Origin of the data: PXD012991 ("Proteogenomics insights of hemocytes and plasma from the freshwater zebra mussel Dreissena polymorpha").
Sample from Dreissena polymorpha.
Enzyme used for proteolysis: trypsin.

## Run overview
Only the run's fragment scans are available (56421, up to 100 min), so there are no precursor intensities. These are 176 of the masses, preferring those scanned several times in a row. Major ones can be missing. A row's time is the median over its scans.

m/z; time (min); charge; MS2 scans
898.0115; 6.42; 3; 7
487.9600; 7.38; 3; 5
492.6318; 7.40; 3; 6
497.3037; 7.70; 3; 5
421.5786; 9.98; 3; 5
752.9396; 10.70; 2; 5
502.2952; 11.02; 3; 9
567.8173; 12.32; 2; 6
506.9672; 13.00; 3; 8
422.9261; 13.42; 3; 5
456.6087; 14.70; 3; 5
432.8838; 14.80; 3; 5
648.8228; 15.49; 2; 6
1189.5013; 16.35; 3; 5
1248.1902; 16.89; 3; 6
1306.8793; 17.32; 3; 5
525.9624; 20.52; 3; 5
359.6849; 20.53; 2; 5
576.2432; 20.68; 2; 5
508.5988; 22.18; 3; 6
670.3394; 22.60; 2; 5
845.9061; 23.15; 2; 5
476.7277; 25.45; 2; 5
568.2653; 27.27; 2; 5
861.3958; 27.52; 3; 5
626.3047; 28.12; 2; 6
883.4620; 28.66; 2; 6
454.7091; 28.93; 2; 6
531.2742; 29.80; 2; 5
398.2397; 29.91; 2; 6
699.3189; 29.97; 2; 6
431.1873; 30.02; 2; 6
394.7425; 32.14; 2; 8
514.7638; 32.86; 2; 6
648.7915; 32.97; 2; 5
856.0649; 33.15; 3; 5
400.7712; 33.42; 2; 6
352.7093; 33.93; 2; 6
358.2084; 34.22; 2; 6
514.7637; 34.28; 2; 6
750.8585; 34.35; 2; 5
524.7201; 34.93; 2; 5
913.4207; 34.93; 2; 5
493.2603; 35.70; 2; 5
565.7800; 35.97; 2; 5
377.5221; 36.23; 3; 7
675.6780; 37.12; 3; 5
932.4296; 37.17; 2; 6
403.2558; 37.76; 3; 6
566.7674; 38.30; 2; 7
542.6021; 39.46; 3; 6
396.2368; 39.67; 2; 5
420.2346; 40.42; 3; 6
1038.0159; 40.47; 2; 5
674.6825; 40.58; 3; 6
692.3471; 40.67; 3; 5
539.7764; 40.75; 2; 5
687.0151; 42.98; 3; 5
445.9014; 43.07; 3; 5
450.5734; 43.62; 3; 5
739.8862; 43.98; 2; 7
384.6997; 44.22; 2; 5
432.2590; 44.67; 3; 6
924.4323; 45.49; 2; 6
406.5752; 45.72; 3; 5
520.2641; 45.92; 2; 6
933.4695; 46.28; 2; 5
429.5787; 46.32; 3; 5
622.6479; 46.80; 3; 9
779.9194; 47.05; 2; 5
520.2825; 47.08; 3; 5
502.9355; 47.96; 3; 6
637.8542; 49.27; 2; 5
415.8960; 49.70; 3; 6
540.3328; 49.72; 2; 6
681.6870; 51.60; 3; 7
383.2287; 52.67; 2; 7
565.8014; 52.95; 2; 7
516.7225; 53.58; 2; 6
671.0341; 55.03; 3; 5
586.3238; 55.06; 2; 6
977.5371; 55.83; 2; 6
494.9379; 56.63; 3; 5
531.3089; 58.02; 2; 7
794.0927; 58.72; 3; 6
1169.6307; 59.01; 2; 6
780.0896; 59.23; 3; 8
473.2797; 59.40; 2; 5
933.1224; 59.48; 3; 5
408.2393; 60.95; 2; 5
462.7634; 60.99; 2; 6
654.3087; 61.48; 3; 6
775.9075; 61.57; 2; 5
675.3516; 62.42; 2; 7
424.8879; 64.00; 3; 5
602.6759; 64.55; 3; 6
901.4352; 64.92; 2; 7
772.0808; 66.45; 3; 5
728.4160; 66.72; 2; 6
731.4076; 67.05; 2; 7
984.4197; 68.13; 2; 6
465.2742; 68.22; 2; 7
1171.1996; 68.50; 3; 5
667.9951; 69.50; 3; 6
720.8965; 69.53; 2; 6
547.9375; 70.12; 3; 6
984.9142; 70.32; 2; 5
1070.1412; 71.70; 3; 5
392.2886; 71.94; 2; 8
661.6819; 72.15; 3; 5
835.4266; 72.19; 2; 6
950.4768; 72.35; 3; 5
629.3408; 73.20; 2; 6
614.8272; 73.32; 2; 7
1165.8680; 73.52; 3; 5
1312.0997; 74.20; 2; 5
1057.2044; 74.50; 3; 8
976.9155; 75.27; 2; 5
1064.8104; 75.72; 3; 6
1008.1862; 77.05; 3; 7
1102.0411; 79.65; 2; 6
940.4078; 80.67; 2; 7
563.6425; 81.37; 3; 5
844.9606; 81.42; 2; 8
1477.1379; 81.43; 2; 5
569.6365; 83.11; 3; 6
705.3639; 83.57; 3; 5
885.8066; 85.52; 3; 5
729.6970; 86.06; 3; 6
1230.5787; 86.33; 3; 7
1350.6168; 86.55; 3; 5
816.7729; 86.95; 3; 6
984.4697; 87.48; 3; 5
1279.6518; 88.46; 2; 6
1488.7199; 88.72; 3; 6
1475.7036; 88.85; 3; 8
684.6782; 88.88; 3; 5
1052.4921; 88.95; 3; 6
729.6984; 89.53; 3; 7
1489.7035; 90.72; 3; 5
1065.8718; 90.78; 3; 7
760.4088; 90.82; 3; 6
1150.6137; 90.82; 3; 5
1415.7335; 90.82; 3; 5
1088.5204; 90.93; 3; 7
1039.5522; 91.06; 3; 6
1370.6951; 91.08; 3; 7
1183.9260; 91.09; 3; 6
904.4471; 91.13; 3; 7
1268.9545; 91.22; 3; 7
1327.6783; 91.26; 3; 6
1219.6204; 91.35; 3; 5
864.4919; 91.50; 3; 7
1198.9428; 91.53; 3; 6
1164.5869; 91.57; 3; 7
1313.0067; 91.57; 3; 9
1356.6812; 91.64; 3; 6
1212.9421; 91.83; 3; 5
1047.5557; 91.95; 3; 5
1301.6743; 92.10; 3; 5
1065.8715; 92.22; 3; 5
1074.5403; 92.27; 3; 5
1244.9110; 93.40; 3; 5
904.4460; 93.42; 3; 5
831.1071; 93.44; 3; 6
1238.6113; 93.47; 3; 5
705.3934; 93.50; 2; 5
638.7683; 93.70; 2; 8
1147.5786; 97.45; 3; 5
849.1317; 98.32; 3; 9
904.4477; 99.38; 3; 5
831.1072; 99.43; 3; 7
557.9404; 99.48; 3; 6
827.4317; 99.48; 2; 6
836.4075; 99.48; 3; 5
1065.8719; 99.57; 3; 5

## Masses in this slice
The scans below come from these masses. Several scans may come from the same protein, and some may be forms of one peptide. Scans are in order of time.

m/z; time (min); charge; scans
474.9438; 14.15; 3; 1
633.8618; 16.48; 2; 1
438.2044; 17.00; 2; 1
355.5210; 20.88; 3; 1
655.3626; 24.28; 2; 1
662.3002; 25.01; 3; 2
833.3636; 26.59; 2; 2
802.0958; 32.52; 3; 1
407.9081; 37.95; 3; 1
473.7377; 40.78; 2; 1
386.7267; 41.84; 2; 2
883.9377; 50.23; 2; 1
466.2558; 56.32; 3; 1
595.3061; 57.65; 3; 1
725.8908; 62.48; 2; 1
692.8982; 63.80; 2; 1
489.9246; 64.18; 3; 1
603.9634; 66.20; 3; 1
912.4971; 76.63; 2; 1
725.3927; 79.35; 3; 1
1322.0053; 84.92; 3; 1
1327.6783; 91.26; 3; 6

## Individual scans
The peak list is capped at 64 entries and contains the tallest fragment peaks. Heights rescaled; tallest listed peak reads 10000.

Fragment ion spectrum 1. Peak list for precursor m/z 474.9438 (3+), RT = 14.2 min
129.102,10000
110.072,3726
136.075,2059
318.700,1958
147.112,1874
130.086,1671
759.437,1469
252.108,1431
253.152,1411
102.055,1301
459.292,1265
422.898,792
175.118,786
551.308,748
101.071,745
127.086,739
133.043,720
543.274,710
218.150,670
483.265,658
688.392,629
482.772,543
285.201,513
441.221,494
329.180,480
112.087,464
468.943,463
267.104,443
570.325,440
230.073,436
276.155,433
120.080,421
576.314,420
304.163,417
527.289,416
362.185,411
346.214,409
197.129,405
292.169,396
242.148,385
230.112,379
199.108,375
Call: RKHELATQIQAK
Assignment confidence: 0.99
Alternatives: none
From: Uncharacterized protein (DPMN_013757, A0A9D4S3Y4)
Annotated peaks:
129.102,10000 <y1-H2O>
110.072,3726 <H immonium>
136.075,2059 <none>
318.700,1958 <none>
147.112,1874 <y1>
130.086,1671 <y1-NH3>
759.437,1469 <y7>
252.108,1431 <none>
253.152,1411 <none>
102.055,1301 <E immonium>
459.292,1265 <y4>
422.898,792 <none>
175.118,786 <none>
551.308,748 <b4>
101.071,745 <Q immonium>
127.086,739 <none>
133.043,720 <none>
543.274,710 <none>
218.150,670 <y2>
483.265,658 <none>
688.392,629 <y6>
482.772,543 <b8(2+)>
285.201,513 <b2>
441.221,494 <none>
329.180,480 <y3-NH3>
112.087,464 <R-NH3 immonium>
468.943,463 <precursor-H2O(3+)>
267.104,443 <none>
570.325,440 <y5-NH3>
230.073,436 <none>
276.155,433 <b4(2+)>
120.080,421 <none>
576.314,420 <none>
304.163,417 <none>
527.289,416 <none>
362.185,411 <none>
346.214,409 <y3>
197.129,405 <none>
292.169,396 <none>
242.148,385 <none>
230.112,379 <none>
199.108,375 <none>

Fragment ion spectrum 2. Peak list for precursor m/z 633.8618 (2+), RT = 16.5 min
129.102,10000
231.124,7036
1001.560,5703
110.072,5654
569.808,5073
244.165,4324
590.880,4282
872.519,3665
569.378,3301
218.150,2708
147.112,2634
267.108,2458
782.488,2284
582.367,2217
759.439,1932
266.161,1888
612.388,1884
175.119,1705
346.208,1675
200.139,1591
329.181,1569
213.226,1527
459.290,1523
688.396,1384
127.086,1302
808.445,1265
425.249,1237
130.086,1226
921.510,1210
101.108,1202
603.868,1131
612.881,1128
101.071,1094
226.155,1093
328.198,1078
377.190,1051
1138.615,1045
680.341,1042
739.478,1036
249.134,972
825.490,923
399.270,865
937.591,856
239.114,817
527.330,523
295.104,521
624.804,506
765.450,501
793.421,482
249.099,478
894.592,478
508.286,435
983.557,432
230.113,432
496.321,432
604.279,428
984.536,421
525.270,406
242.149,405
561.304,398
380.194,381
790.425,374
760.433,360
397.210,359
Against scan 1, the neutral mass is about 156.10 Da lighter. Recurring here: scan 1's y1, y2, y3, y4, y6 and y7.
Call: KHELATQIQAK
Assignment confidence: 0.99
Alternatives: none
From: Uncharacterized protein (DPMN_013757, A0A9D4S3Y4)
Annotated peaks:
129.102,10000 <y1-H2O>
231.124,7036 <none>
1001.560,5703 <y9>
110.072,5654 <H immonium>
569.808,5073 <y10(2+)>
244.165,4324 <none>
590.880,4282 <none>
872.519,3665 <y8>
569.378,3301 <none>
218.150,2708 <y2>
147.112,2634 <y1>
267.108,2458 <HE internal>
782.488,2284 <none>
582.367,2217 <none>
759.439,1932 <y7>
266.161,1888 <b2>
612.388,1884 <none>
175.119,1705 <none>
346.208,1675 <y3>
200.139,1591 <y2-H2O>
329.181,1569 <y3-NH3>
213.226,1527 <none>
459.290,1523 <y4>
688.396,1384 <y6>
127.086,1302 <none>
808.445,1265 <none>
425.249,1237 <none>
130.086,1226 <y1-NH3>
921.510,1210 <b8>
101.108,1202 <a1>
603.868,1131 <none>
612.881,1128 <none>
101.071,1094 <Q immonium>
226.155,1093 <none>
328.198,1078 <y3-H2O>
377.190,1051 <b3-H2O>
1138.615,1045 <y10>
680.341,1042 <none>
739.478,1036 <none>
249.134,972 <b2-NH3>
825.490,923 <none>
399.270,865 <none>
937.591,856 <none>
239.114,817 <HE-CO internal>
527.330,523 <none>
295.104,521 <none>
624.804,506 <none>
765.450,501 <none>
793.421,482 <none>
249.099,478 <HE-H2O internal>
894.592,478 <none>
508.286,435 <b4>
983.557,432 <y9-H2O>
230.113,432 <TQ internal>
496.321,432 <none>
604.279,428 <none>
984.536,421 <y9-NH3>
525.270,406 <none>
242.149,405 <QI internal>
561.304,398 <b5-H2O>
380.194,381 <HEL internal>
790.425,374 <b7-H2O>
760.433,360 <none>
397.210,359 <none>

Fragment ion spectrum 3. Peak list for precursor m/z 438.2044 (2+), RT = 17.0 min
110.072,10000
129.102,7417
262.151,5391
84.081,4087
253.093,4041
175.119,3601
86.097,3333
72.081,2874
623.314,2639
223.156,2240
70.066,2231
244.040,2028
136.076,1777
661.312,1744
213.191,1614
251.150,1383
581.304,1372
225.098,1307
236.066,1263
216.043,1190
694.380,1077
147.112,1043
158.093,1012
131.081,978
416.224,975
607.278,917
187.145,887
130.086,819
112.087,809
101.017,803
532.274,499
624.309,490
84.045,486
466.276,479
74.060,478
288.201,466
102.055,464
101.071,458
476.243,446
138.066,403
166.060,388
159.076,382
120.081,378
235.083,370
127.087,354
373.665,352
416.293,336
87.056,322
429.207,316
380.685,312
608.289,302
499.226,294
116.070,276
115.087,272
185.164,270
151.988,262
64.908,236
Call: DHFVDSR
Assignment confidence: 0.98
Alternatives: none
From: Uncharacterized protein (DPMN_013757, A0A9D4S3Y4)
Annotated peaks:
110.072,10000 <H immonium>
129.102,7417 <none>
262.151,5391 <y2>
84.081,4087 <none>
253.093,4041 <b2>
175.119,3601 <y1>
86.097,3333 <none>
72.081,2874 <V immonium>
623.314,2639 <y5>
223.156,2240 <none>
70.066,2231 <none>
244.040,2028 <none>
136.076,1777 <none>
661.312,1744 <none>
213.191,1614 <none>
251.150,1383 <none>
581.304,1372 <none>
225.098,1307 <a2>
236.066,1263 <none>
216.043,1190 <none>
694.380,1077 <none>
147.112,1043 <none>
158.093,1012 <y1-NH3>
131.081,978 <none>
416.224,975 <none>
607.278,917 <none>
187.145,887 <none>
130.086,819 <none>
112.087,809 <R-NH3 immonium>
101.017,803 <none>
532.274,499 <none>
624.309,490 <none>
84.045,486 <none>
466.276,479 <none>
74.060,478 <none>
288.201,466 <none>
102.055,464 <none>
101.071,458 <none>
476.243,446 <y4>
138.066,403 <none>
166.060,388 <none>
159.076,382 <none>
120.081,378 <F immonium>
235.083,370 <b2-H2O>
127.087,354 <none>
373.665,352 <none>
416.293,336 <none>
87.056,322 <none>
429.207,316 <none>
380.685,312 <none>
608.289,302 <none>
499.226,294 <b4>
116.070,276 <none>
115.087,272 <none>
185.164,270 <none>
151.988,262 <none>
64.908,236 <none>

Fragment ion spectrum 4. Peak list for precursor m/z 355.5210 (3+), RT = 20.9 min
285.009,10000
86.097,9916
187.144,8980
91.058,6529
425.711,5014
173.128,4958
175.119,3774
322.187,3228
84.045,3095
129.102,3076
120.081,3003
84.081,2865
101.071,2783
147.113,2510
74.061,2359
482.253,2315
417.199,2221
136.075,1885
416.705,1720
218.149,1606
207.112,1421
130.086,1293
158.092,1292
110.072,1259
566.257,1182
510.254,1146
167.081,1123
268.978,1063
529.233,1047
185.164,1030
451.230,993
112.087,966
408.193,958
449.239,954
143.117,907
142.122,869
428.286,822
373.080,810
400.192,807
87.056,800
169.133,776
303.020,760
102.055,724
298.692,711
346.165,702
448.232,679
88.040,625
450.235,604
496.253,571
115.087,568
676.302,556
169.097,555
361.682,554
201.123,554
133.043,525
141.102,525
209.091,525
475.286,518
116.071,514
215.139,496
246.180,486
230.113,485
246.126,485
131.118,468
Call: TIQRDEFR
Assignment confidence: 0.99
Alternatives: none
From: Uncharacterized protein (DPMN_013757, A0A9D4S3Y4)
Annotated peaks:
285.009,10000 <none>
86.097,9916 <L/I immonium>
187.144,8980 <a2>
91.058,6529 <none>
425.711,5014 <y6(2+)>
173.128,4958 <none>
175.119,3774 <y1>
322.187,3228 <y2>
84.045,3095 <E-H2O immonium>
129.102,3076 <none>
120.081,3003 <F immonium>
84.081,2865 <none>
101.071,2783 <Q immonium>
147.113,2510 <none>
74.061,2359 <a1>
482.253,2315 <y7(2+)>
417.199,2221 <y6-NH3(2+)>
136.075,1885 <none>
416.705,1720 <y6-H2O(2+)>
218.149,1606 <none>
207.112,1421 <none>
130.086,1293 <none>
158.092,1292 <y1-NH3>
110.072,1259 <none>
566.257,1182 <y4>
510.254,1146 <none>
167.081,1123 <none>
268.978,1063 <none>
529.233,1047 <QRDE internal>
185.164,1030 <none>
451.230,993 <y3>
112.087,966 <R-NH3 immonium>
408.193,958 <none>
449.239,954 <none>
143.117,907 <none>
142.122,869 <none>
428.286,822 <none>
373.080,810 <none>
400.192,807 <QRD internal>
87.056,800 <none>
169.133,776 <none>
303.020,760 <none>
102.055,724 <E immonium>
298.692,711 <none>
346.165,702 <none>
448.232,679 <none>
88.040,625 <D immonium>
450.235,604 <none>
496.253,571 <none>
115.087,568 <none>
676.302,556 <none>
169.097,555 <none>
361.682,554 <y5(2+)>
201.123,554 <none>
133.043,525 <none>
141.102,525 <none>
209.091,525 <none>
475.286,518 <none>
116.071,514 <none>
215.139,496 <b2>
246.180,486 <none>
230.113,485 <none>
246.126,485 <none>
131.118,468 <none>

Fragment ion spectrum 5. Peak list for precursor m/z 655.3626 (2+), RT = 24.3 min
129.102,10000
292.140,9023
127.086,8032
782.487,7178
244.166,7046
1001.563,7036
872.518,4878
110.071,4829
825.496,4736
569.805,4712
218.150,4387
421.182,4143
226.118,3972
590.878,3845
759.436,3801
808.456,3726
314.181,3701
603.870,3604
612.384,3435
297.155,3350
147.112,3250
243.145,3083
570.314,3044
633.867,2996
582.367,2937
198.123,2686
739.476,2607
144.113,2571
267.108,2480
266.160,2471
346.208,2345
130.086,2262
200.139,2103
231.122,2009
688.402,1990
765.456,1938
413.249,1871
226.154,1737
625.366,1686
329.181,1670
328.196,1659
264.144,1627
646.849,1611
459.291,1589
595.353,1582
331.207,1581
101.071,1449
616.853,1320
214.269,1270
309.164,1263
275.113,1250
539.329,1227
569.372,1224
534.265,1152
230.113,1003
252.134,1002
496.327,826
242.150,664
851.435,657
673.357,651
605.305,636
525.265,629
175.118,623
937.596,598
Against scan 2, the neutral mass is about 43.00 Da heavier. The peaks in common include scan 2's y2, y3, y4, y6, y7, y8, y9 and y10(2+). Moved by the same mass: that scan's b2 to 309.164.
Call: K[Carbamyl]HELATQIQAK
Assignment confidence: 0.70
Alternatives: [Carbamyl]-KHELATQIQAK (0.20)
The peaks do not settle the modification site.
From: Uncharacterized protein (DPMN_013757, A0A9D4S3Y4)
Annotated peaks under the best match:
129.102,10000 <y1-H2O>
292.140,9023 <b2-NH3>
127.086,8032 <none>
782.487,7178 <none>
244.166,7046 <none>
1001.563,7036 <y9>
872.518,4878 <y8>
110.071,4829 <H immonium>
825.496,4736 <none>
569.805,4712 <y10(2+)>
218.150,4387 <y2>
421.182,4143 <b3-NH3>
226.118,3972 <none>
590.878,3845 <none>
759.436,3801 <y7>
808.456,3726 <none>
314.181,3701 <none>
603.870,3604 <none>
612.384,3435 <none>
297.155,3350 <none>
147.112,3250 <y1>
243.145,3083 <none>
570.314,3044 <y5-NH3>
633.867,2996 <none>
582.367,2937 <none>
198.123,2686 <none>
739.476,2607 <none>
144.113,2571 <a1>
267.108,2480 <none>
266.160,2471 <none>
346.208,2345 <y3>
130.086,2262 <y1-NH3>
200.139,2103 <y2-H2O>
231.122,2009 <none>
688.402,1990 <y6>
765.456,1938 <none>
413.249,1871 <none>
226.154,1737 <none>
625.366,1686 <none>
329.181,1670 <y3-NH3>
328.196,1659 <y3-H2O>
264.144,1627 <none>
646.849,1611 <precursor-NH3(2+)>
459.291,1589 <y4>
595.353,1582 <none>
331.207,1581 <none>
101.071,1449 <Q immonium>
616.853,1320 <none>
214.269,1270 <none>
309.164,1263 <b2>
275.113,1250 <none>
539.329,1227 <none>
569.372,1224 <none>
534.265,1152 <b4-NH3>
230.113,1003 <none>
252.134,1002 <none>
496.327,826 <none>
242.150,664 <none>
851.435,657 <b7>
673.357,651 <none>
605.305,636 <b5-NH3>
525.265,629 <none>
175.118,623 <none>
937.596,598 <none>

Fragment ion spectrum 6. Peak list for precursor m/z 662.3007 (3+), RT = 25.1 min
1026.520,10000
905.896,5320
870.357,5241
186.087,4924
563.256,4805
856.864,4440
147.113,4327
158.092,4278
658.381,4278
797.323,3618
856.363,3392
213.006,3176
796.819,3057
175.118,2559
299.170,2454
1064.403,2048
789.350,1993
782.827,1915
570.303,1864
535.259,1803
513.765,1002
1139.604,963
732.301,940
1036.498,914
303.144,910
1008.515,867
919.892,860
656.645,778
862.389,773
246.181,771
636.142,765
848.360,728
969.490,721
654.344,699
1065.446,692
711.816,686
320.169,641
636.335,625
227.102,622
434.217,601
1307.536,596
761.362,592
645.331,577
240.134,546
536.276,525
Call: YRNEPEC[Carbamidomethyl]DENREFVK
Assignment confidence: 0.99
Alternatives: none
From: Uncharacterized protein (DPMN_013757, A0A9D4S3Y4)
Annotated peaks:
1026.520,10000 <none>
905.896,5320 <none>
870.357,5241 <b13(2+)>
186.087,4924 <none>
563.256,4805 <b4>
856.864,4440 <none>
147.113,4327 <y1>
158.092,4278 <none>
658.381,4278 <none>
797.323,3618 <b12(2+)+i>
856.363,3392 <none>
213.006,3176 <none>
796.819,3057 <b12(2+)>
175.118,2559 <none>
299.170,2454 <none>
1064.403,2048 <b8>
789.350,1993 <b6>
782.827,1915 <none>
570.303,1864 <none>
535.259,1803 <a4>
513.765,1002 <none>
1139.604,963 <none>
732.301,940 <b11(2+)>
1036.498,914 <y8>
303.144,910 <b2-NH3>
1008.515,867 <none>
919.892,860 <b14(2+)>
656.645,778 <none>
862.389,773 <none>
246.181,771 <y2>
636.142,765 <none>
848.360,728 <none>
969.490,721 <none>
654.344,699 <none>
1065.446,692 <none>
711.816,686 <y11(2+)>
320.169,641 <b2>
636.335,625 <none>
227.102,622 <none>
434.217,601 <b3>
1307.536,596 <none>
761.362,592 <none>
645.331,577 <none>
240.134,546 <none>
536.276,525 <none>

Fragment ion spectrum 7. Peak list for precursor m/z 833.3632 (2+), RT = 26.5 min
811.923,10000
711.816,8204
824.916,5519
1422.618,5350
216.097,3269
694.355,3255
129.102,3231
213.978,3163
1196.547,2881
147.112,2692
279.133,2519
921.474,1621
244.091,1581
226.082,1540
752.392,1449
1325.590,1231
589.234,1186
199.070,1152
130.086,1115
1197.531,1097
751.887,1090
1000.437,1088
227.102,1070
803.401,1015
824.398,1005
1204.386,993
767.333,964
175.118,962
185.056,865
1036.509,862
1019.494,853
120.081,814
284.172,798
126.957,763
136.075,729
Compared with scan 6, the neutral mass is about 319.17 Da lighter. The peaks in common include that scan's y1, y8 and y11(2+). Moved by the same mass: scan 6's b4 to 244.091 (b2 here).
Call: NEPEC[Carbamidomethyl]DENREFVK
Assignment confidence: 0.99
Alternatives: none
From: Uncharacterized protein (DPMN_013757, A0A9D4S3Y4)
Annotated peaks:
811.923,10000 <none>
711.816,8204 <y11(2+)>
824.916,5519 <none>
1422.618,5350 <y11>
216.097,3269 <a2>
694.355,3255 <none>
129.102,3231 <y1-H2O>
213.978,3163 <none>
1196.547,2881 <y9>
147.112,2692 <y1>
279.133,2519 <none>
921.474,1621 <y7>
244.091,1581 <b2>
226.082,1540 <b2-H2O>
752.392,1449 <none>
1325.590,1231 <y10>
589.234,1186 <none>
199.070,1152 <none>
130.086,1115 <y1-NH3>
1197.531,1097 <none>
751.887,1090 <none>
1000.437,1088 <none>
227.102,1070 <EP internal>
803.401,1015 <none>
824.398,1005 <none>
1204.386,993 <none>
767.333,964 <y12-H2O(2+)>
175.118,962 <none>
185.056,865 <none>
1036.509,862 <y8>
1019.494,853 <y8-NH3>
120.081,814 <F immonium>
284.172,798 <none>
126.957,763 <none>
136.075,729 <none>

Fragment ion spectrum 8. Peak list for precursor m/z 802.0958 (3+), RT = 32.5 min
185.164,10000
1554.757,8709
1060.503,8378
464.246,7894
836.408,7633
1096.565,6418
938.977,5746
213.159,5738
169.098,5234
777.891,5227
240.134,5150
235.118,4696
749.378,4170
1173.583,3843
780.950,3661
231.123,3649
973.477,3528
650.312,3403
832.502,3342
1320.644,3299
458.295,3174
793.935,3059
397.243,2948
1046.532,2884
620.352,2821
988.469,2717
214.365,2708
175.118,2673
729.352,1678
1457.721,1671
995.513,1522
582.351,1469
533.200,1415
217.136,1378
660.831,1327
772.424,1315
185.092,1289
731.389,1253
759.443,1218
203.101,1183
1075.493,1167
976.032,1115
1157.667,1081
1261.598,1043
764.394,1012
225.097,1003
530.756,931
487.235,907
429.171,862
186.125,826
Call: LVTTIGKHPHFISHSVADTSTR
Assignment confidence: 0.99
Alternatives: none
From: Uncharacterized protein (DPMN_013757, A0A9D4S3Y4)
Annotated peaks:
185.164,10000 <a2>
1554.757,8709 <y14>
1060.503,8378 <y10>
464.246,7894 <y4>
836.408,7633 <y8>
1096.565,6418 <y20(2+)>
938.977,5746 <y17(2+)>
213.159,5738 <b2>
169.098,5234 <none>
777.891,5227 <y14(2+)>
240.134,5150 <none>
235.118,4696 <HP internal>
749.378,4170 <y7>
1173.583,3843 <y11>
780.950,3661 <none>
231.123,3649 <none>
973.477,3528 <y9>
650.312,3403 <y6>
832.502,3342 <b8-H2O>
1320.644,3299 <y12>
458.295,3174 <none>
793.935,3059 <none>
397.243,2948 <b4-H2O>
1046.532,2884 <none>
620.352,2821 <none>
988.469,2717 <none>
214.365,2708 <none>
175.118,2673 <y1>
729.352,1678 <y13(2+)>
1457.721,1671 <y13>
995.513,1522 <y18(2+)>
582.351,1469 <none>
533.200,1415 <none>
217.136,1378 <none>
660.831,1327 <y12(2+)>
772.424,1315 <none>
185.092,1289 <TT-H2O internal>
731.389,1253 <none>
759.443,1218 <none>
203.101,1183 <TT internal>
1075.493,1167 <none>
976.032,1115 <none>
1157.667,1081 <none>
1261.598,1043 <none>
764.394,1012 <none>
225.097,1003 <SH internal>
530.756,931 <y10(2+)>
487.235,907 <y9(2+)>
429.171,862 <none>
186.125,826 <GK internal>

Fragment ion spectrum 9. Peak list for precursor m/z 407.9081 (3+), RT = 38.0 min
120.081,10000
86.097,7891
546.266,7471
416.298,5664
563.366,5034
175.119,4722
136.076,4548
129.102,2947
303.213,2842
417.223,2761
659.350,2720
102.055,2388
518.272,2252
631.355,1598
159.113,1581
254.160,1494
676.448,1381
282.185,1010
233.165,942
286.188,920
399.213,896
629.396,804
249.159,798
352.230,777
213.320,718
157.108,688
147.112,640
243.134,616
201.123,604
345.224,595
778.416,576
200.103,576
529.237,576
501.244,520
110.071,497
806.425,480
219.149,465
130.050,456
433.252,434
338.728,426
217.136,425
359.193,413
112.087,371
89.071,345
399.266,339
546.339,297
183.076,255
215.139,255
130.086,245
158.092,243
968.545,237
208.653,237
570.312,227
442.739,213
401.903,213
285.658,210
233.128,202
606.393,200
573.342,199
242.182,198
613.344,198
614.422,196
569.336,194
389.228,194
Call: RPYELFLKR
Assignment confidence: 0.99
Alternatives: none
From: Uncharacterized protein (DPMN_013757, A0A9D4S3Y4)
Annotated peaks:
120.081,10000 <F immonium>
86.097,7891 <L/I immonium>
546.266,7471 <b4>
416.298,5664 <y3>
563.366,5034 <y4>
175.119,4722 <y1>
136.076,4548 <Y immonium>
129.102,2947 <none>
303.213,2842 <y2>
417.223,2761 <b3>
659.350,2720 <b5>
102.055,2388 <E immonium>
518.272,2252 <a4>
631.355,1598 <a5>
159.113,1581 <none>
254.160,1494 <b2>
676.448,1381 <y5>
282.185,1010 <y4(2+)>
233.165,942 <none>
286.188,920 <y2-NH3>
399.213,896 <b3-H2O>
629.396,804 <none>
249.159,798 <none>
352.230,777 <none>
213.320,718 <none>
157.108,688 <y1-H2O>
147.112,640 <none>
243.134,616 <EL internal>
201.123,604 <none>
345.224,595 <none>
778.416,576 <none>
200.103,576 <none>
529.237,576 <b4-NH3>
501.244,520 <none>
110.071,497 <none>
806.425,480 <b6>
219.149,465 <none>
130.050,456 <none>
433.252,434 <none>
338.728,426 <y5(2+)>
217.136,425 <none>
359.193,413 <none>
112.087,371 <R-NH3 immonium>
89.071,345 <none>
399.266,339 <y3-NH3>
546.339,297 <y4-NH3>
183.076,255 <none>
215.139,255 <EL-CO internal>
130.086,245 <none>
158.092,243 <y1-NH3>
968.545,237 <y7>
208.653,237 <y3(2+)>
570.312,227 <none>
442.739,213 <none>
401.903,213 <precursor-H2O(3+)>
285.658,210 <none>
233.128,202 <none>
606.393,200 <none>
573.342,199 <none>
242.182,198 <none>
613.344,198 <none>
614.422,196 <none>
569.336,194 <none>
389.228,194 <a3>

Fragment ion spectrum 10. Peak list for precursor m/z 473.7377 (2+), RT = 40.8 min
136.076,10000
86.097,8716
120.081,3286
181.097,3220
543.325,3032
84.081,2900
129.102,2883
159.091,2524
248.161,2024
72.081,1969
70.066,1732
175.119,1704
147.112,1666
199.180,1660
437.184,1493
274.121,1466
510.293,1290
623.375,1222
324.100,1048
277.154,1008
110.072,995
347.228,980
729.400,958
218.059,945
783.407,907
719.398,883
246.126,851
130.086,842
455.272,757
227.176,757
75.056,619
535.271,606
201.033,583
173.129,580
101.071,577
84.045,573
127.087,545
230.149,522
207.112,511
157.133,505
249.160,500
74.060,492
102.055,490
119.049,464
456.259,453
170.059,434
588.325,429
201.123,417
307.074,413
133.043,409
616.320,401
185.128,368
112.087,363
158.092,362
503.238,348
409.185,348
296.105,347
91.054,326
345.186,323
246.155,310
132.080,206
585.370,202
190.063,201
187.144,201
Call: YC[Carbamidomethyl]IYVTK
Assignment confidence: 0.99
Alternatives: none
From: Uncharacterized protein (DPMN_013757, A0A9D4S3Y4)
Annotated peaks:
136.076,10000 <Y immonium>
86.097,8716 <L/I immonium>
120.081,3286 <none>
181.097,3220 <none>
543.325,3032 <none>
84.081,2900 <K-NH3 immonium>
129.102,2883 <y1-H2O>
159.091,2524 <none>
248.161,2024 <y2>
72.081,1969 <V immonium>
70.066,1732 <none>
175.119,1704 <none>
147.112,1666 <y1>
199.180,1660 <none>
437.184,1493 <b3>
274.121,1466 <C[Carbamidomethyl]I internal>
510.293,1290 <y4>
623.375,1222 <y5>
324.100,1048 <b2>
277.154,1008 <IY internal>
110.072,995 <none>
347.228,980 <y3>
729.400,958 <none>
218.059,945 <none>
783.407,907 <y6>
719.398,883 <none>
246.126,851 <C[Carbamidomethyl]I-CO internal>
130.086,842 <y1-NH3>
455.272,757 <none>
227.176,757 <none>
75.056,619 <none>
535.271,606 <none>
201.033,583 <none>
173.129,580 <VT-CO internal>
101.071,577 <none>
84.045,573 <none>
127.087,545 <none>
230.149,522 <y2-H2O>
207.112,511 <none>
157.133,505 <none>
249.160,500 <IY-CO internal>
74.060,492 <T immonium>
102.055,490 <none>
119.049,464 <none>
456.259,453 <none>
170.059,434 <none>
588.325,429 <none>
201.123,417 <VT internal>
307.074,413 <none>
133.043,409 <C(cam) immonium>
616.320,401 <none>
185.128,368 <none>
112.087,363 <none>
158.092,362 <none>
503.238,348 <none>
409.185,348 <a3>
296.105,347 <a2>
91.054,326 <none>
345.186,323 <none>
246.155,310 <none>
132.080,206 <none>
585.370,202 <none>
190.063,201 <none>
187.144,201 <none>

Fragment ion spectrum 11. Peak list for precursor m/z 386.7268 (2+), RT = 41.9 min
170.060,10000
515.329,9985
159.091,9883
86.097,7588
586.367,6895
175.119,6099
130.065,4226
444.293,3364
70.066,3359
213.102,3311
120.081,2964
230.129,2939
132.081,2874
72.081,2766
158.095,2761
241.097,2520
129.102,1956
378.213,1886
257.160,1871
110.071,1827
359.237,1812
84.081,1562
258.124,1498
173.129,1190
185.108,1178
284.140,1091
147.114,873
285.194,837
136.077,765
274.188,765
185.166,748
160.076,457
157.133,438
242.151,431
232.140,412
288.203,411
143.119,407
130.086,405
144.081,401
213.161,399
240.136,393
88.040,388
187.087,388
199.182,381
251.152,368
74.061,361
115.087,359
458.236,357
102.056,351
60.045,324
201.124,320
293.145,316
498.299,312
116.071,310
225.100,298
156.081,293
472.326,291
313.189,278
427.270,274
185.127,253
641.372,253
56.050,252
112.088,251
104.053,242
Call: WAAGIVR
Assignment confidence: 0.85
Alternatives: none
From: Uncharacterized protein (DPMN_013757, A0A9D4S3Y4)
Annotated peaks:
170.060,10000 <none>
515.329,9985 <y5>
159.091,9883 <W immonium>
86.097,7588 <L/I immonium>
586.367,6895 <y6>
175.119,6099 <y1>
130.065,4226 <none>
444.293,3364 <y4>
70.066,3359 <none>
213.102,3311 <none>
120.081,2964 <none>
230.129,2939 <a2>
132.081,2874 <none>
72.081,2766 <V immonium>
158.095,2761 <none>
241.097,2520 <none>
129.102,1956 <none>
378.213,1886 <precursor-NH3(2+)>
257.160,1871 <y2-NH3>
110.071,1827 <none>
359.237,1812 <none>
84.081,1562 <none>
258.124,1498 <b2>
173.129,1190 <none>
185.108,1178 <none>
284.140,1091 <none>
147.114,873 <none>
285.194,837 <none>
136.077,765 <none>
274.188,765 <y2>
185.166,748 <IV-CO internal>
160.076,457 <none>
157.133,438 <none>
242.151,431 <AGI internal>
232.140,412 <none>
288.203,411 <none>
143.119,407 <none>
130.086,405 <none>
144.081,401 <none>
213.161,399 <IV internal>
240.136,393 <none>
88.040,388 <none>
187.087,388 <none>
199.182,381 <none>
251.152,368 <none>
74.061,361 <none>
115.087,359 <none>
458.236,357 <none>
102.056,351 <none>
60.045,324 <none>
201.124,320 <none>
293.145,316 <none>
498.299,312 <y5-NH3>
116.071,310 <none>
225.100,298 <none>
156.081,293 <none>
472.326,291 <none>
313.189,278 <AAGI internal>
427.270,274 <y4-NH3>
185.127,253 <none>
641.372,253 <none>
56.050,252 <none>
112.088,251 <R-NH3 immonium>
104.053,242 <none>

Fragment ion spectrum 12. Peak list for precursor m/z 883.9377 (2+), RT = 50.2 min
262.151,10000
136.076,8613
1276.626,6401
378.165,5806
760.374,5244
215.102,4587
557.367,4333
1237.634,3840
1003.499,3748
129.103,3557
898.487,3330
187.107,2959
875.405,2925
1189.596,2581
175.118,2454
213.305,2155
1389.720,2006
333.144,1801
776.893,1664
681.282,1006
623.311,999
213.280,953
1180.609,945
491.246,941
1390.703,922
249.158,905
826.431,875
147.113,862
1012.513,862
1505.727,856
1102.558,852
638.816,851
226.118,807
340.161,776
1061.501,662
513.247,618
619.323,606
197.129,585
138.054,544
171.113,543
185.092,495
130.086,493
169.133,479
Relative to scan 3, this peptide measures about 891.47 Da heavier. Shared peaks include that scan's y1, y2 and y5. Shifted by that mass: scan 3's b4 to 1390.703 (b12 here).
Call: DVYISSVKDHFVDSR
Assignment confidence: 0.99
Alternatives: none
From: Uncharacterized protein (DPMN_013757, A0A9D4S3Y4)
Annotated peaks:
262.151,10000 <y2>
136.076,8613 <Y immonium>
1276.626,6401 <y11>
378.165,5806 <b3>
760.374,5244 <y6>
215.102,4587 <b2>
557.367,4333 <none>
1237.634,3840 <none>
1003.499,3748 <y8>
129.103,3557 <none>
898.487,3330 <none>
187.107,2959 <a2>
875.405,2925 <y7>
1189.596,2581 <y10>
175.118,2454 <y1>
213.305,2155 <none>
1389.720,2006 <y12>
333.144,1801 <none>
776.893,1664 <y13(2+)>
681.282,1006 <none>
623.311,999 <y5>
213.280,953 <none>
1180.609,945 <none>
491.246,941 <b4>
1390.703,922 <b12>
249.158,905 <none>
826.431,875 <y14(2+)>
147.113,862 <none>
1012.513,862 <none>
1505.727,856 <b13>
1102.558,852 <y9>
638.816,851 <y11(2+)>
226.118,807 <none>
340.161,776 <none>
1061.501,662 <none>
513.247,618 <none>
619.323,606 <none>
197.129,585 <none>
138.054,544 <none>
171.113,543 <none>
185.092,495 <none>
130.086,493 <none>
169.133,479 <none>

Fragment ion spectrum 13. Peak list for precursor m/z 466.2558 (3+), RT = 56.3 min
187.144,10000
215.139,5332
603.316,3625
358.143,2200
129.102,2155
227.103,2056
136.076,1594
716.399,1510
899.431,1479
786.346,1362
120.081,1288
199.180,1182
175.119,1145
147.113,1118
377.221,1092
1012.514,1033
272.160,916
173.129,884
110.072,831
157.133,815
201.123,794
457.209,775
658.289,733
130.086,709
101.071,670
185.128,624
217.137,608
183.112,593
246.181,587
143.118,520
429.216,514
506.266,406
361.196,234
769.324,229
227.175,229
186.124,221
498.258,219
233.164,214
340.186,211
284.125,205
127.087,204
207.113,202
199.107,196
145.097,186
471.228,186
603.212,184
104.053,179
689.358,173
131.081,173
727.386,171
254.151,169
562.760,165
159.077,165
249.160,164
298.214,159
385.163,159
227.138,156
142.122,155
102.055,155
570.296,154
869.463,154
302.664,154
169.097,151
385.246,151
Call: ISAILIQC[Carbamidomethyl]HWR
Assignment confidence: 0.99
Alternatives: none
From: Uncharacterized protein (DPMN_013757, A0A9D4S3Y4)
Annotated peaks:
187.144,10000 <none>
215.139,5332 <none>
603.316,3625 <b10-NH3(2+)>
358.143,2200 <none>
129.102,2155 <none>
227.103,2056 <none>
136.076,1594 <none>
716.399,1510 <none>
899.431,1479 <y6>
786.346,1362 <y5>
120.081,1288 <none>
199.180,1182 <none>
175.119,1145 <y1>
147.113,1118 <none>
377.221,1092 <none>
1012.514,1033 <y7>
272.160,916 <b3>
173.129,884 <a2>
110.072,831 <H immonium>
157.133,815 <none>
201.123,794 <b2>
457.209,775 <none>
658.289,733 <y4>
130.086,709 <none>
101.071,670 <Q immonium>
185.128,624 <none>
217.137,608 <none>
183.112,593 <b2-H2O>
246.181,587 <none>
143.118,520 <none>
429.216,514 <none>
506.266,406 <none>
361.196,234 <y2>
769.324,229 <y5-NH3>
227.175,229 <none>
186.124,221 <none>
498.258,219 <y3>
233.164,214 <none>
340.186,211 <none>
284.125,205 <none>
127.087,204 <none>
207.113,202 <none>
199.107,196 <none>
145.097,186 <none>
471.228,186 <none>
603.212,184 <none>
104.053,179 <none>
689.358,173 <none>
131.081,173 <none>
727.386,171 <none>
254.151,169 <b3-H2O>
562.760,165 <none>
159.077,165 <none>
249.160,164 <none>
298.214,159 <AIL internal>
385.163,159 <y5-NH3(2+)>
227.138,156 <none>
142.122,155 <none>
102.055,155 <none>
570.296,154 <none>
869.463,154 <none>
302.664,154 <none>
169.097,151 <none>
385.246,151 <b4>

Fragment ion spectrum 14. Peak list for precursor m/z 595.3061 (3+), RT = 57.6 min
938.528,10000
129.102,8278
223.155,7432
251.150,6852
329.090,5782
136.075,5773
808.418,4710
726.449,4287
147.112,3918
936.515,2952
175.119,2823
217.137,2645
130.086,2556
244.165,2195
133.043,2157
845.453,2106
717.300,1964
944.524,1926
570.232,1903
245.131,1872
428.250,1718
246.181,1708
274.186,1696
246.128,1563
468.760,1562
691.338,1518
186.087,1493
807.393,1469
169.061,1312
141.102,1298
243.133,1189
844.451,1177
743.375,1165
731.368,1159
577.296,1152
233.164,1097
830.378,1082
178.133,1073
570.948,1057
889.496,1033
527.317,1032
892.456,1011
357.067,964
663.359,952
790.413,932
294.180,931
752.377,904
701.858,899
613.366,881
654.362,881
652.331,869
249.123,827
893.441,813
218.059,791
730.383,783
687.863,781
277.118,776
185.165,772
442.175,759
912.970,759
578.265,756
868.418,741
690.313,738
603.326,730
Call: QGC[Carbamidomethyl]IEFIKGDNYLVK
Assignment confidence: 0.90
Alternatives: none
From: Uncharacterized protein (DPMN_013757, A0A9D4S3Y4)
Annotated peaks:
938.528,10000 <none>
129.102,8278 <y1-H2O>
223.155,7432 <none>
251.150,6852 <none>
329.090,5782 <b3-NH3>
136.075,5773 <Y immonium>
808.418,4710 <y7>
726.449,4287 <none>
147.112,3918 <y1>
936.515,2952 <y8>
175.119,2823 <none>
217.137,2645 <none>
130.086,2556 <y1-NH3>
244.165,2195 <none>
133.043,2157 <C(cam) immonium>
845.453,2106 <none>
717.300,1964 <b6-H2O>
944.524,1926 <none>
570.232,1903 <b5-H2O>
245.131,1872 <none>
428.250,1718 <none>
246.181,1708 <y2>
274.186,1696 <none>
246.128,1563 <none>
468.760,1562 <y8(2+)>
691.338,1518 <none>
186.087,1493 <b2>
807.393,1469 <none>
169.061,1312 <b2-NH3>
141.102,1298 <none>
243.133,1189 <none>
844.451,1177 <none>
743.375,1165 <none>
731.368,1159 <none>
577.296,1152 <none>
233.164,1097 <none>
830.378,1082 <b7-H2O>
178.133,1073 <none>
570.948,1057 <none>
889.496,1033 <none>
527.317,1032 <none>
892.456,1011 <precursor(2+)>
357.067,964 <none>
663.359,952 <y11(2+)>
790.413,932 <y7-H2O>
294.180,931 <none>
752.377,904 <none>
701.858,899 <none>
613.366,881 <none>
654.362,881 <none>
652.331,869 <none>
249.123,827 <none>
893.441,813 <none>
218.059,791 <none>
730.383,783 <none>
687.863,781 <none>
277.118,776 <none>
185.165,772 <none>
442.175,759 <b4-NH3>
912.970,759 <none>
578.265,756 <none>
868.418,741 <none>
690.313,738 <none>
603.326,730 <none>

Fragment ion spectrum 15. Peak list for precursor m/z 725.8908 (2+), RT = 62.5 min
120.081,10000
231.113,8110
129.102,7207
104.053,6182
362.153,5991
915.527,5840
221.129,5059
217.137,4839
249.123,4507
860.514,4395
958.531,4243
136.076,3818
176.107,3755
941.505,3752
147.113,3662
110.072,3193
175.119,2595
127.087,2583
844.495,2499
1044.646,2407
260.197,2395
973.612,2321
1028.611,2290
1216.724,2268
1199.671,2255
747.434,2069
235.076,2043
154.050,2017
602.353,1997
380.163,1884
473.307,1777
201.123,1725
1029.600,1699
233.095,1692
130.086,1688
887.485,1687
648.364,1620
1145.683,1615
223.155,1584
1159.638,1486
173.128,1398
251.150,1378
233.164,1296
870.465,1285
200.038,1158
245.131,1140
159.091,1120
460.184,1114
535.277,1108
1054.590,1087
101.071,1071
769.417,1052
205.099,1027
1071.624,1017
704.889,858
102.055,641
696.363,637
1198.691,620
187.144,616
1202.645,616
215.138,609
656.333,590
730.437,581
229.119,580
Call: FTMIANK[Carbamyl]ENVLK
Assignment confidence: 0.90
Alternatives: none
From: Uncharacterized protein (DPMN_013757, A0A9D4S3Y4)
Annotated peaks:
120.081,10000 <F immonium>
231.113,8110 <b2-H2O>
129.102,7207 <y1-H2O>
104.053,6182 <M immonium>
362.153,5991 <b3-H2O>
915.527,5840 <none>
221.129,5059 <a2>
217.137,4839 <MI-CO internal>
249.123,4507 <b2>
860.514,4395 <none>
958.531,4243 <y8>
136.076,3818 <none>
176.107,3755 <none>
941.505,3752 <y8-NH3>
147.113,3662 <y1>
110.072,3193 <none>
175.119,2595 <none>
127.087,2583 <none>
844.495,2499 <none>
1044.646,2407 <none>
260.197,2395 <y2>
973.612,2321 <none>
1028.611,2290 <none>
1216.724,2268 <none>
1199.671,2255 <none>
747.434,2069 <none>
235.076,2043 <none>
154.050,2017 <none>
602.353,1997 <y5>
380.163,1884 <b3>
473.307,1777 <y4>
201.123,1725 <none>
1029.600,1699 <none>
233.095,1692 <TM internal>
130.086,1688 <y1-NH3>
887.485,1687 <y7>
648.364,1620 <none>
1145.683,1615 <none>
223.155,1584 <none>
1159.638,1486 <none>
173.128,1398 <none>
251.150,1378 <none>
233.164,1296 <none>
870.465,1285 <y7-NH3>
200.038,1158 <none>
245.131,1140 <MI internal>
159.091,1120 <none>
460.184,1114 <none>
535.277,1108 <none>
1054.590,1087 <y9-NH3>
101.071,1071 <none>
769.417,1052 <none>
205.099,1027 <TM-CO internal>
1071.624,1017 <y9>
704.889,858 <none>
102.055,641 <E immonium>
696.363,637 <none>
1198.691,620 <none>
187.144,616 <none>
1202.645,616 <y10>
215.138,609 <none>
656.333,590 <none>
730.437,581 <none>
229.119,580 <none>

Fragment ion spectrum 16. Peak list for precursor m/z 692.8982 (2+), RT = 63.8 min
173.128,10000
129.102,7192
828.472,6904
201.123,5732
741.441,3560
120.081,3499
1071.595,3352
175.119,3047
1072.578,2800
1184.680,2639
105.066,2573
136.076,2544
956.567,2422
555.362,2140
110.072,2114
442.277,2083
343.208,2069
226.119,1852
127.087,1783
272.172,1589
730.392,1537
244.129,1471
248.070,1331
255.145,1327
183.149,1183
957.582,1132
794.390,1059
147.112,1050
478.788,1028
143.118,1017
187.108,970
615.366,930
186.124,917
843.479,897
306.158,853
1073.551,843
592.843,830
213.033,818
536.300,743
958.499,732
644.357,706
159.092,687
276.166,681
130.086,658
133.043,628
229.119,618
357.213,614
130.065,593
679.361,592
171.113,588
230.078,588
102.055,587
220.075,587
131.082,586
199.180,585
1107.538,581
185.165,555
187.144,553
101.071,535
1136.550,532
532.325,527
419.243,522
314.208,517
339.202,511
Call: SILDKSWIVAPR
Assignment confidence: 0.99
Alternatives: none
From: Uncharacterized protein (DPMN_013757, A0A9D4S3Y4)
Annotated peaks:
173.128,10000 <a2>
129.102,7192 <none>
828.472,6904 <y7>
201.123,5732 <b2>
741.441,3560 <y6>
120.081,3499 <none>
1071.595,3352 <y9>
175.119,3047 <y1>
1072.578,2800 <none>
1184.680,2639 <y10>
105.066,2573 <none>
136.076,2544 <none>
956.567,2422 <y8>
555.362,2140 <y5>
110.072,2114 <none>
442.277,2083 <y4>
343.208,2069 <y3>
226.119,1852 <none>
127.087,1783 <none>
272.172,1589 <y2>
730.392,1537 <none>
244.129,1471 <DK internal>
248.070,1331 <none>
255.145,1327 <y2-NH3>
183.149,1183 <none>
957.582,1132 <none>
794.390,1059 <none>
147.112,1050 <none>
478.788,1028 <y8(2+)>
143.118,1017 <VA-CO internal>
187.108,970 <none>
615.366,930 <none>
186.124,917 <none>
843.479,897 <none>
306.158,853 <none>
1073.551,843 <none>
592.843,830 <y10(2+)>
213.033,818 <none>
536.300,743 <y9(2+)>
958.499,732 <none>
644.357,706 <b6>
159.092,687 <W immonium>
276.166,681 <none>
130.086,658 <none>
133.043,628 <none>
229.119,618 <LD internal>
357.213,614 <LDK internal>
130.065,593 <none>
679.361,592 <none>
171.113,588 <VA internal>
230.078,588 <none>
102.055,587 <none>
220.075,587 <none>
131.082,586 <none>
199.180,585 <none>
1107.538,581 <none>
185.165,555 <none>
187.144,553 <none>
101.071,535 <none>
1136.550,532 <none>
532.325,527 <none>
419.243,522 <none>
314.208,517 <b3>
339.202,511 <none>

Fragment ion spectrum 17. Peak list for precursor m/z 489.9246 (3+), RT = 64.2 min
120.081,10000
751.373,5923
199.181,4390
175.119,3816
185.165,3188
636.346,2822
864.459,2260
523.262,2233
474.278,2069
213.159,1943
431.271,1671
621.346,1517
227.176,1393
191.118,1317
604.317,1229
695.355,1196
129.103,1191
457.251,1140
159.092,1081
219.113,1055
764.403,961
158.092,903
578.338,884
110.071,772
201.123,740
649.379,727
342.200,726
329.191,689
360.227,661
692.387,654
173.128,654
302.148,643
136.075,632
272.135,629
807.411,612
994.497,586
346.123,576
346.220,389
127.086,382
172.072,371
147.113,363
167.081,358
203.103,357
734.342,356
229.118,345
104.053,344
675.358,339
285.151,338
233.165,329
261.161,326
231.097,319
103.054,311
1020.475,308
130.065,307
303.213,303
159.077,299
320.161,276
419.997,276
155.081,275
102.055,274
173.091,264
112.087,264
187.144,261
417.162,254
Call: VLFATEDAFQK[Carbamyl]R
Assignment confidence: 0.90
Alternatives: none
From: Uncharacterized protein (DPMN_013757, A0A9D4S3Y4)
Annotated peaks:
120.081,10000 <F immonium>
751.373,5923 <none>
199.181,4390 <none>
175.119,3816 <y1>
185.165,3188 <a2>
636.346,2822 <none>
864.459,2260 <none>
523.262,2233 <none>
474.278,2069 <y3>
213.159,1943 <b2>
431.271,1671 <b4>
621.346,1517 <y4>
227.176,1393 <none>
191.118,1317 <FA-CO internal>
604.317,1229 <y4-NH3>
695.355,1196 <none>
129.103,1191 <none>
457.251,1140 <y3-NH3>
159.092,1081 <none>
219.113,1055 <FA internal>
764.403,961 <none>
158.092,903 <y1-NH3>
578.338,884 <none>
110.071,772 <none>
201.123,740 <none>
649.379,727 <none>
342.200,726 <none>
329.191,689 <y2-NH3>
360.227,661 <b3>
692.387,654 <y5>
173.128,654 <none>
302.148,643 <FAT-H2O internal>
136.075,632 <none>
272.135,629 <none>
807.411,612 <y6>
994.497,586 <b9>
346.123,576 <TED internal>
346.220,389 <y2>
127.086,382 <none>
172.072,371 <none>
147.113,363 <none>
167.081,358 <none>
203.103,357 <TE-CO internal>
734.342,356 <none>
229.118,345 <none>
104.053,344 <none>
675.358,339 <y5-NH3>
285.151,338 <none>
233.165,329 <LF-CO internal>
261.161,326 <LF internal>
231.097,319 <TE internal>
103.054,311 <none>
1020.475,308 <y8-NH3>
130.065,307 <none>
303.213,303 <none>
159.077,299 <none>
320.161,276 <FAT internal>
419.997,276 <none>
155.081,275 <AT-H2O internal>
102.055,274 <E immonium>
173.091,264 <AT internal>
112.087,264 <R-NH3 immonium>
187.144,261 <none>
417.162,254 <ATED internal>

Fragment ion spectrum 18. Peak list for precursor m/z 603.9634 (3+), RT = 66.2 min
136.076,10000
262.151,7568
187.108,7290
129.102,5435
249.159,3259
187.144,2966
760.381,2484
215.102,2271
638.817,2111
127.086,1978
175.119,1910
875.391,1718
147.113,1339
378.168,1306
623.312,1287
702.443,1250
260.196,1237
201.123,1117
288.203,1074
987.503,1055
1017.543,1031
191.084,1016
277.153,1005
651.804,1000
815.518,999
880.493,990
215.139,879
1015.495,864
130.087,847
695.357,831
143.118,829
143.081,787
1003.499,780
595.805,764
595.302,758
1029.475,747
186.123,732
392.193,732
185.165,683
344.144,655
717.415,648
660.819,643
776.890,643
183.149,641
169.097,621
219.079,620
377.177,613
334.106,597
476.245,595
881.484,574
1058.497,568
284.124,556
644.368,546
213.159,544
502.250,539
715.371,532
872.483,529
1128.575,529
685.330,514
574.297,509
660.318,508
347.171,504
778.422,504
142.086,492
Call: unidentified

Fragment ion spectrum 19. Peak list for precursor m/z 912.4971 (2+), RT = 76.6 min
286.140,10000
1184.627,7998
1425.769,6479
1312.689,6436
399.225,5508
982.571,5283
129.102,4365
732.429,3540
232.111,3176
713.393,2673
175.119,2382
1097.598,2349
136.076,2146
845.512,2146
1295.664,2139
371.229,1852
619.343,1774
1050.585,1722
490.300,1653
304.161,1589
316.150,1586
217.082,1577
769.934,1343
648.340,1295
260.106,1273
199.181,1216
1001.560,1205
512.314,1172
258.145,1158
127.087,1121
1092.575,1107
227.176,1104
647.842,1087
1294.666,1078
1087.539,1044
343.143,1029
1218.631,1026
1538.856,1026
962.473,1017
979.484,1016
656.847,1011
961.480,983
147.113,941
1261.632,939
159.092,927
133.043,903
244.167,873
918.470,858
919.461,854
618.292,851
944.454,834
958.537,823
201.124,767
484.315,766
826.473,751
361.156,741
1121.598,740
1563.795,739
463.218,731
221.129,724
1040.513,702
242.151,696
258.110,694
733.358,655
Call: GDIILQSDHIIETLTR
Assignment confidence: 0.99
Alternatives: none
From: Uncharacterized protein (DPMN_013757, A0A9D4S3Y4)
Annotated peaks:
286.140,10000 <b3>
1184.627,7998 <y10>
1425.769,6479 <y12>
1312.689,6436 <y11>
399.225,5508 <b4>
982.571,5283 <y8>
129.102,4365 <none>
732.429,3540 <y6>
232.111,3176 <none>
713.393,2673 <y12(2+)>
175.119,2382 <y1>
1097.598,2349 <y9>
136.076,2146 <none>
845.512,2146 <y7>
1295.664,2139 <y11-NH3>
371.229,1852 <a4>
619.343,1774 <y5>
1050.585,1722 <none>
490.300,1653 <y4>
304.161,1589 <none>
316.150,1586 <none>
217.082,1577 <none>
769.934,1343 <y13(2+)>
648.340,1295 <y11-NH3(2+)>
260.106,1273 <none>
199.181,1216 <II-CO internal>
1001.560,1205 <none>
512.314,1172 <b5>
258.145,1158 <a3>
127.087,1121 <none>
1092.575,1107 <b10>
227.176,1104 <II internal>
647.842,1087 <y11-H2O(2+)>
1294.666,1078 <y11-H2O>
1087.539,1044 <none>
343.143,1029 <none>
1218.631,1026 <none>
1538.856,1026 <y13>
962.473,1017 <b9-NH3>
979.484,1016 <b9>
656.847,1011 <y11(2+)>
961.480,983 <b9-H2O>
147.113,941 <none>
1261.632,939 <none>
159.092,927 <none>
133.043,903 <none>
244.167,873 <none>
918.470,858 <none>
919.461,854 <none>
618.292,851 <none>
944.454,834 <none>
958.537,823 <none>
201.124,767 <none>
484.315,766 <a5>
826.473,751 <y14(2+)>
361.156,741 <none>
1121.598,740 <none>
1563.795,739 <none>
463.218,731 <none>
221.129,724 <none>
1040.513,702 <none>
242.151,696 <LQ internal>
258.110,694 <none>
733.358,655 <none>

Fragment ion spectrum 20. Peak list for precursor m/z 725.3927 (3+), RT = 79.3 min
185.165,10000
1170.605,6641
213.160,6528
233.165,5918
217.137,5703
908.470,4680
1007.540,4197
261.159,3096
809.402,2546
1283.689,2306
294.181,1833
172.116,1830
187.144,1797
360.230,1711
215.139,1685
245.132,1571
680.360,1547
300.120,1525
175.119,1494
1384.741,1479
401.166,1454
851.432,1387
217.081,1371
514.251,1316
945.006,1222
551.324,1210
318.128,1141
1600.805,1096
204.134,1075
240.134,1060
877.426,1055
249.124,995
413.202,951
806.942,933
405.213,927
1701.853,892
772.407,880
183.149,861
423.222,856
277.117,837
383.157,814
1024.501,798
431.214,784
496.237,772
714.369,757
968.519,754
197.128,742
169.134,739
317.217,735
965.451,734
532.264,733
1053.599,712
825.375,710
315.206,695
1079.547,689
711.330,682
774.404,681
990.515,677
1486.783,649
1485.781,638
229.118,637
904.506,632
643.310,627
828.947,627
Call: VLFLTDTTLYVVEEKEFK
Assignment confidence: 0.99
Alternatives: none
From: Uncharacterized protein (DPMN_013757, A0A9D4S3Y4)
Annotated peaks:
185.165,10000 <a2>
1170.605,6641 <y9>
213.160,6528 <b2>
233.165,5918 <LF-CO internal>
217.137,5703 <none>
908.470,4680 <y7>
1007.540,4197 <y8>
261.159,3096 <LF internal>
809.402,2546 <y6>
1283.689,2306 <y10>
294.181,1833 <y2>
172.116,1830 <none>
187.144,1797 <LT-CO internal>
360.230,1711 <b3>
215.139,1685 <LT internal>
245.132,1571 <none>
680.360,1547 <y5>
300.120,1525 <TDT-H2O internal>
175.119,1494 <none>
1384.741,1479 <y11>
401.166,1454 <none>
851.432,1387 <y14(2+)>
217.081,1371 <TD internal>
514.251,1316 <none>
945.006,1222 <none>
551.324,1210 <y4>
318.128,1141 <TDT internal>
1600.805,1096 <y13>
204.134,1075 <none>
240.134,1060 <none>
877.426,1055 <none>
249.124,995 <EF-CO internal>
413.202,951 <none>
806.942,933 <none>
405.213,927 <y3-H2O>
1701.853,892 <y14>
772.407,880 <none>
183.149,861 <none>
423.222,856 <y3>
277.117,837 <EF internal>
383.157,814 <none>
1024.501,798 <none>
431.214,784 <LTDT internal>
496.237,772 <none>
714.369,757 <none>
968.519,754 <none>
197.128,742 <LT-H2O internal>
169.134,739 <none>
317.217,735 <none>
965.451,734 <none>
532.264,733 <none>
1053.599,712 <none>
825.375,710 <none>
315.206,695 <none>
1079.547,689 <none>
711.330,682 <none>
774.404,681 <none>
990.515,677 <y8-NH3>
1486.783,649 <y12+i>
1485.781,638 <y12>
229.118,637 <VE internal>
904.506,632 <none>
643.310,627 <none>
828.947,627 <none>

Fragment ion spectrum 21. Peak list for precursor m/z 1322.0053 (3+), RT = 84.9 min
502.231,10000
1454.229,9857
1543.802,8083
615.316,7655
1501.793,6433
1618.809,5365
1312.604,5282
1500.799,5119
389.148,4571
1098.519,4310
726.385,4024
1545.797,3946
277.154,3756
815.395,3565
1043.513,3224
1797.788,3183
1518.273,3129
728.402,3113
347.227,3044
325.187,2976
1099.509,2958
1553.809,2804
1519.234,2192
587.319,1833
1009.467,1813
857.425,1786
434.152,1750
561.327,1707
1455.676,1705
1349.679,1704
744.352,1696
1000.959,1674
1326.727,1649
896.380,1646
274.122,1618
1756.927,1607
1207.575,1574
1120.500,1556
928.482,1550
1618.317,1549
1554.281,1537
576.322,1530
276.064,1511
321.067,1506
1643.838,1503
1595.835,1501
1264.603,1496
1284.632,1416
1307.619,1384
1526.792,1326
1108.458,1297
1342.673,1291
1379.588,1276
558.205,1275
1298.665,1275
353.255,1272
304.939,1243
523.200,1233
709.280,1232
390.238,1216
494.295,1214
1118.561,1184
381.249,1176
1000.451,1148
Call: IIC[Carbamidomethyl]DLIEAKPLGIISVLDEEC[Carbamidomethyl]LRPGDTTDMTFLSK via the M+1 peak
Assignment confidence: 0.40
Alternatives: none
From: Uncharacterized protein (DPMN_013757, A0A9D4S3Y4), if the peptide is right
Annotated peaks:
502.231,10000 <b4>
1454.229,9857 <y26(2+)>
1543.802,8083 <none>
615.316,7655 <b5>
1501.793,6433 <none>
1618.809,5365 <y29(2+)+i>
1312.604,5282 <y12>
1500.799,5119 <none>
389.148,4571 <IC[Carbamidomethyl]D internal>
1098.519,4310 <none>
726.385,4024 <y6>
1545.797,3946 <none>
277.154,3756 <none>
815.395,3565 <none>
1043.513,3224 <y9>
1797.788,3183 <none>
1518.273,3129 <y27(2+)>
728.402,3113 <b6>
347.227,3044 <y3>
325.187,2976 <none>
1099.509,2958 <none>
1553.809,2804 <y28(2+)>
1519.234,2192 <none>
587.319,1833 <a5>
1009.467,1813 <none>
857.425,1786 <none>
434.152,1750 <none>
561.327,1707 <none>
1455.676,1705 <none>
1349.679,1704 <none>
744.352,1696 <none>
1000.959,1674 <y17(2+)+i>
1326.727,1649 <none>
896.380,1646 <none>
274.122,1618 <none>
1756.927,1607 <none>
1207.575,1574 <y21(2+)>
1120.500,1556 <none>
928.482,1550 <b8>
1618.317,1549 <y29(2+)>
1554.281,1537 <none>
576.322,1530 <none>
276.064,1511 <none>
321.067,1506 <none>
1643.838,1503 <none>
1595.835,1501 <none>
1264.603,1496 <none>
1284.632,1416 <none>
1307.619,1384 <none>
1526.792,1326 <none>
1108.458,1297 <none>
1342.673,1291 <none>
1379.588,1276 <none>
558.205,1275 <none>
1298.665,1275 <none>
353.255,1272 <none>
304.939,1243 <none>
523.200,1233 <none>
709.280,1232 <none>
390.238,1216 <none>
494.295,1214 <y4>
1118.561,1184 <none>
381.249,1176 <PLGI internal>
1000.451,1148 <y17(2+)>

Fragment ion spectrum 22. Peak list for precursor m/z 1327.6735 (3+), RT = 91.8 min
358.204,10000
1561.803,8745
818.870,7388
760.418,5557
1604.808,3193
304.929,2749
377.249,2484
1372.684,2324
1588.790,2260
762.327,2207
Call: IIC[Carbamidomethyl]DLIEAKPLGIISVLDEEC[Carbamidomethyl]LRPGDTTDM[Oxidation]TFLSK via the M+2 peak
Assignment confidence: 0.50
Alternatives: YSHLNDELHLLIEC[Carbamidomethyl]FAEPTDAYNRLAHAIGEIKK (0.15); IIC[Carbamidomethyl]DLIEAKPLGIISVLDEEC[Carbamidomethyl]LRP[Oxidation]GDTTDMTFLSK via the M+2 peak (0.10)
From: Uncharacterized protein (DPMN_013757, A0A9D4S3Y4), if the peptide is right
Annotated peaks under the best match:
358.204,10000 <none>
1561.803,8745 <b28(2+)>
818.870,7388 <none>
760.418,5557 <none>
1604.808,3193 <none>
304.929,2749 <none>
377.249,2484 <none>
1372.684,2324 <none>
1588.790,2260 <none>
762.327,2207 <none>

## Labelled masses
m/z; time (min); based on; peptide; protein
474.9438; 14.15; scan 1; RKHELATQIQAK; Uncharacterized protein (A0A9D4S3Y4)
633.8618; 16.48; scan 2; KHELATQIQAK; Uncharacterized protein (A0A9D4S3Y4)
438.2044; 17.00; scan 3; DHFVDSR; Uncharacterized protein (A0A9D4S3Y4)
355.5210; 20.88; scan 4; TIQRDEFR; Uncharacterized protein (A0A9D4S3Y4)
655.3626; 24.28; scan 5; K[Carbamyl]HELATQIQAK (site uncertain); Uncharacterized protein (A0A9D4S3Y4)
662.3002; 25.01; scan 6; YRNEPEC[Carbamidomethyl]DENREFVK; Uncharacterized protein (A0A9D4S3Y4)
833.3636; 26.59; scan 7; NEPEC[Carbamidomethyl]DENREFVK; Uncharacterized protein (A0A9D4S3Y4)
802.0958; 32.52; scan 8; LVTTIGKHPHFISHSVADTSTR; Uncharacterized protein (A0A9D4S3Y4)
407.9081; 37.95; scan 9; RPYELFLKR; Uncharacterized protein (A0A9D4S3Y4)
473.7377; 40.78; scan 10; YC[Carbamidomethyl]IYVTK; Uncharacterized protein (A0A9D4S3Y4)
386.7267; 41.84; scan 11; WAAGIVR; Uncharacterized protein (A0A9D4S3Y4)
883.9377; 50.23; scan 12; DVYISSVKDHFVDSR; Uncharacterized protein (A0A9D4S3Y4)
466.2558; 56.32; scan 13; ISAILIQC[Carbamidomethyl]HWR; Uncharacterized protein (A0A9D4S3Y4)
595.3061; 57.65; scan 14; QGC[Carbamidomethyl]IEFIKGDNYLVK; Uncharacterized protein (A0A9D4S3Y4)
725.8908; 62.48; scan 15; FTMIANK[Carbamyl]ENVLK; Uncharacterized protein (A0A9D4S3Y4)
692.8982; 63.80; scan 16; SILDKSWIVAPR; Uncharacterized protein (A0A9D4S3Y4)
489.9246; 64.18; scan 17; VLFATEDAFQK[Carbamyl]R; Uncharacterized protein (A0A9D4S3Y4)
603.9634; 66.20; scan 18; unassigned; -
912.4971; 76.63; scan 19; GDIILQSDHIIETLTR; Uncharacterized protein (A0A9D4S3Y4)
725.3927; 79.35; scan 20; VLFLTDTTLYVVEEKEFK; Uncharacterized protein (A0A9D4S3Y4)
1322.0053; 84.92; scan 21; IIC[Carbamidomethyl]DLIEAKPLGIISVLDEEC[Carbamidomethyl]LRPGDTTDMTFLSK via the M+1 peak (only a guess); Uncharacterized protein (A0A9D4S3Y4), if the peptide is right
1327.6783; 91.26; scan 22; IIC[Carbamidomethyl]DLIEAKPLGIISVLDEEC[Carbamidomethyl]LRPGDTTDM[Oxidation]TFLSK via the M+2 peak (only a guess); Uncharacterized protein (A0A9D4S3Y4), if the peptide is right

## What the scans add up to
- Scans 1, 2, 3, 4, 5, 6, 7, 8, 9, 10, 11, 12, 13, 14, 15, 16, 17, 19 and 20: 18 peptides of Uncharacterized protein (DPMN_013757, A0A9D4S3Y4). These scans cover residues 144-165, 167-174, 297-305, 353-375, 390-400, 413-419, 427-441, 458-469, 517-531, 553-559, 571-588, 633-660 and 676-690 of its 706 residues. Scans 21 and 22 may belong here too.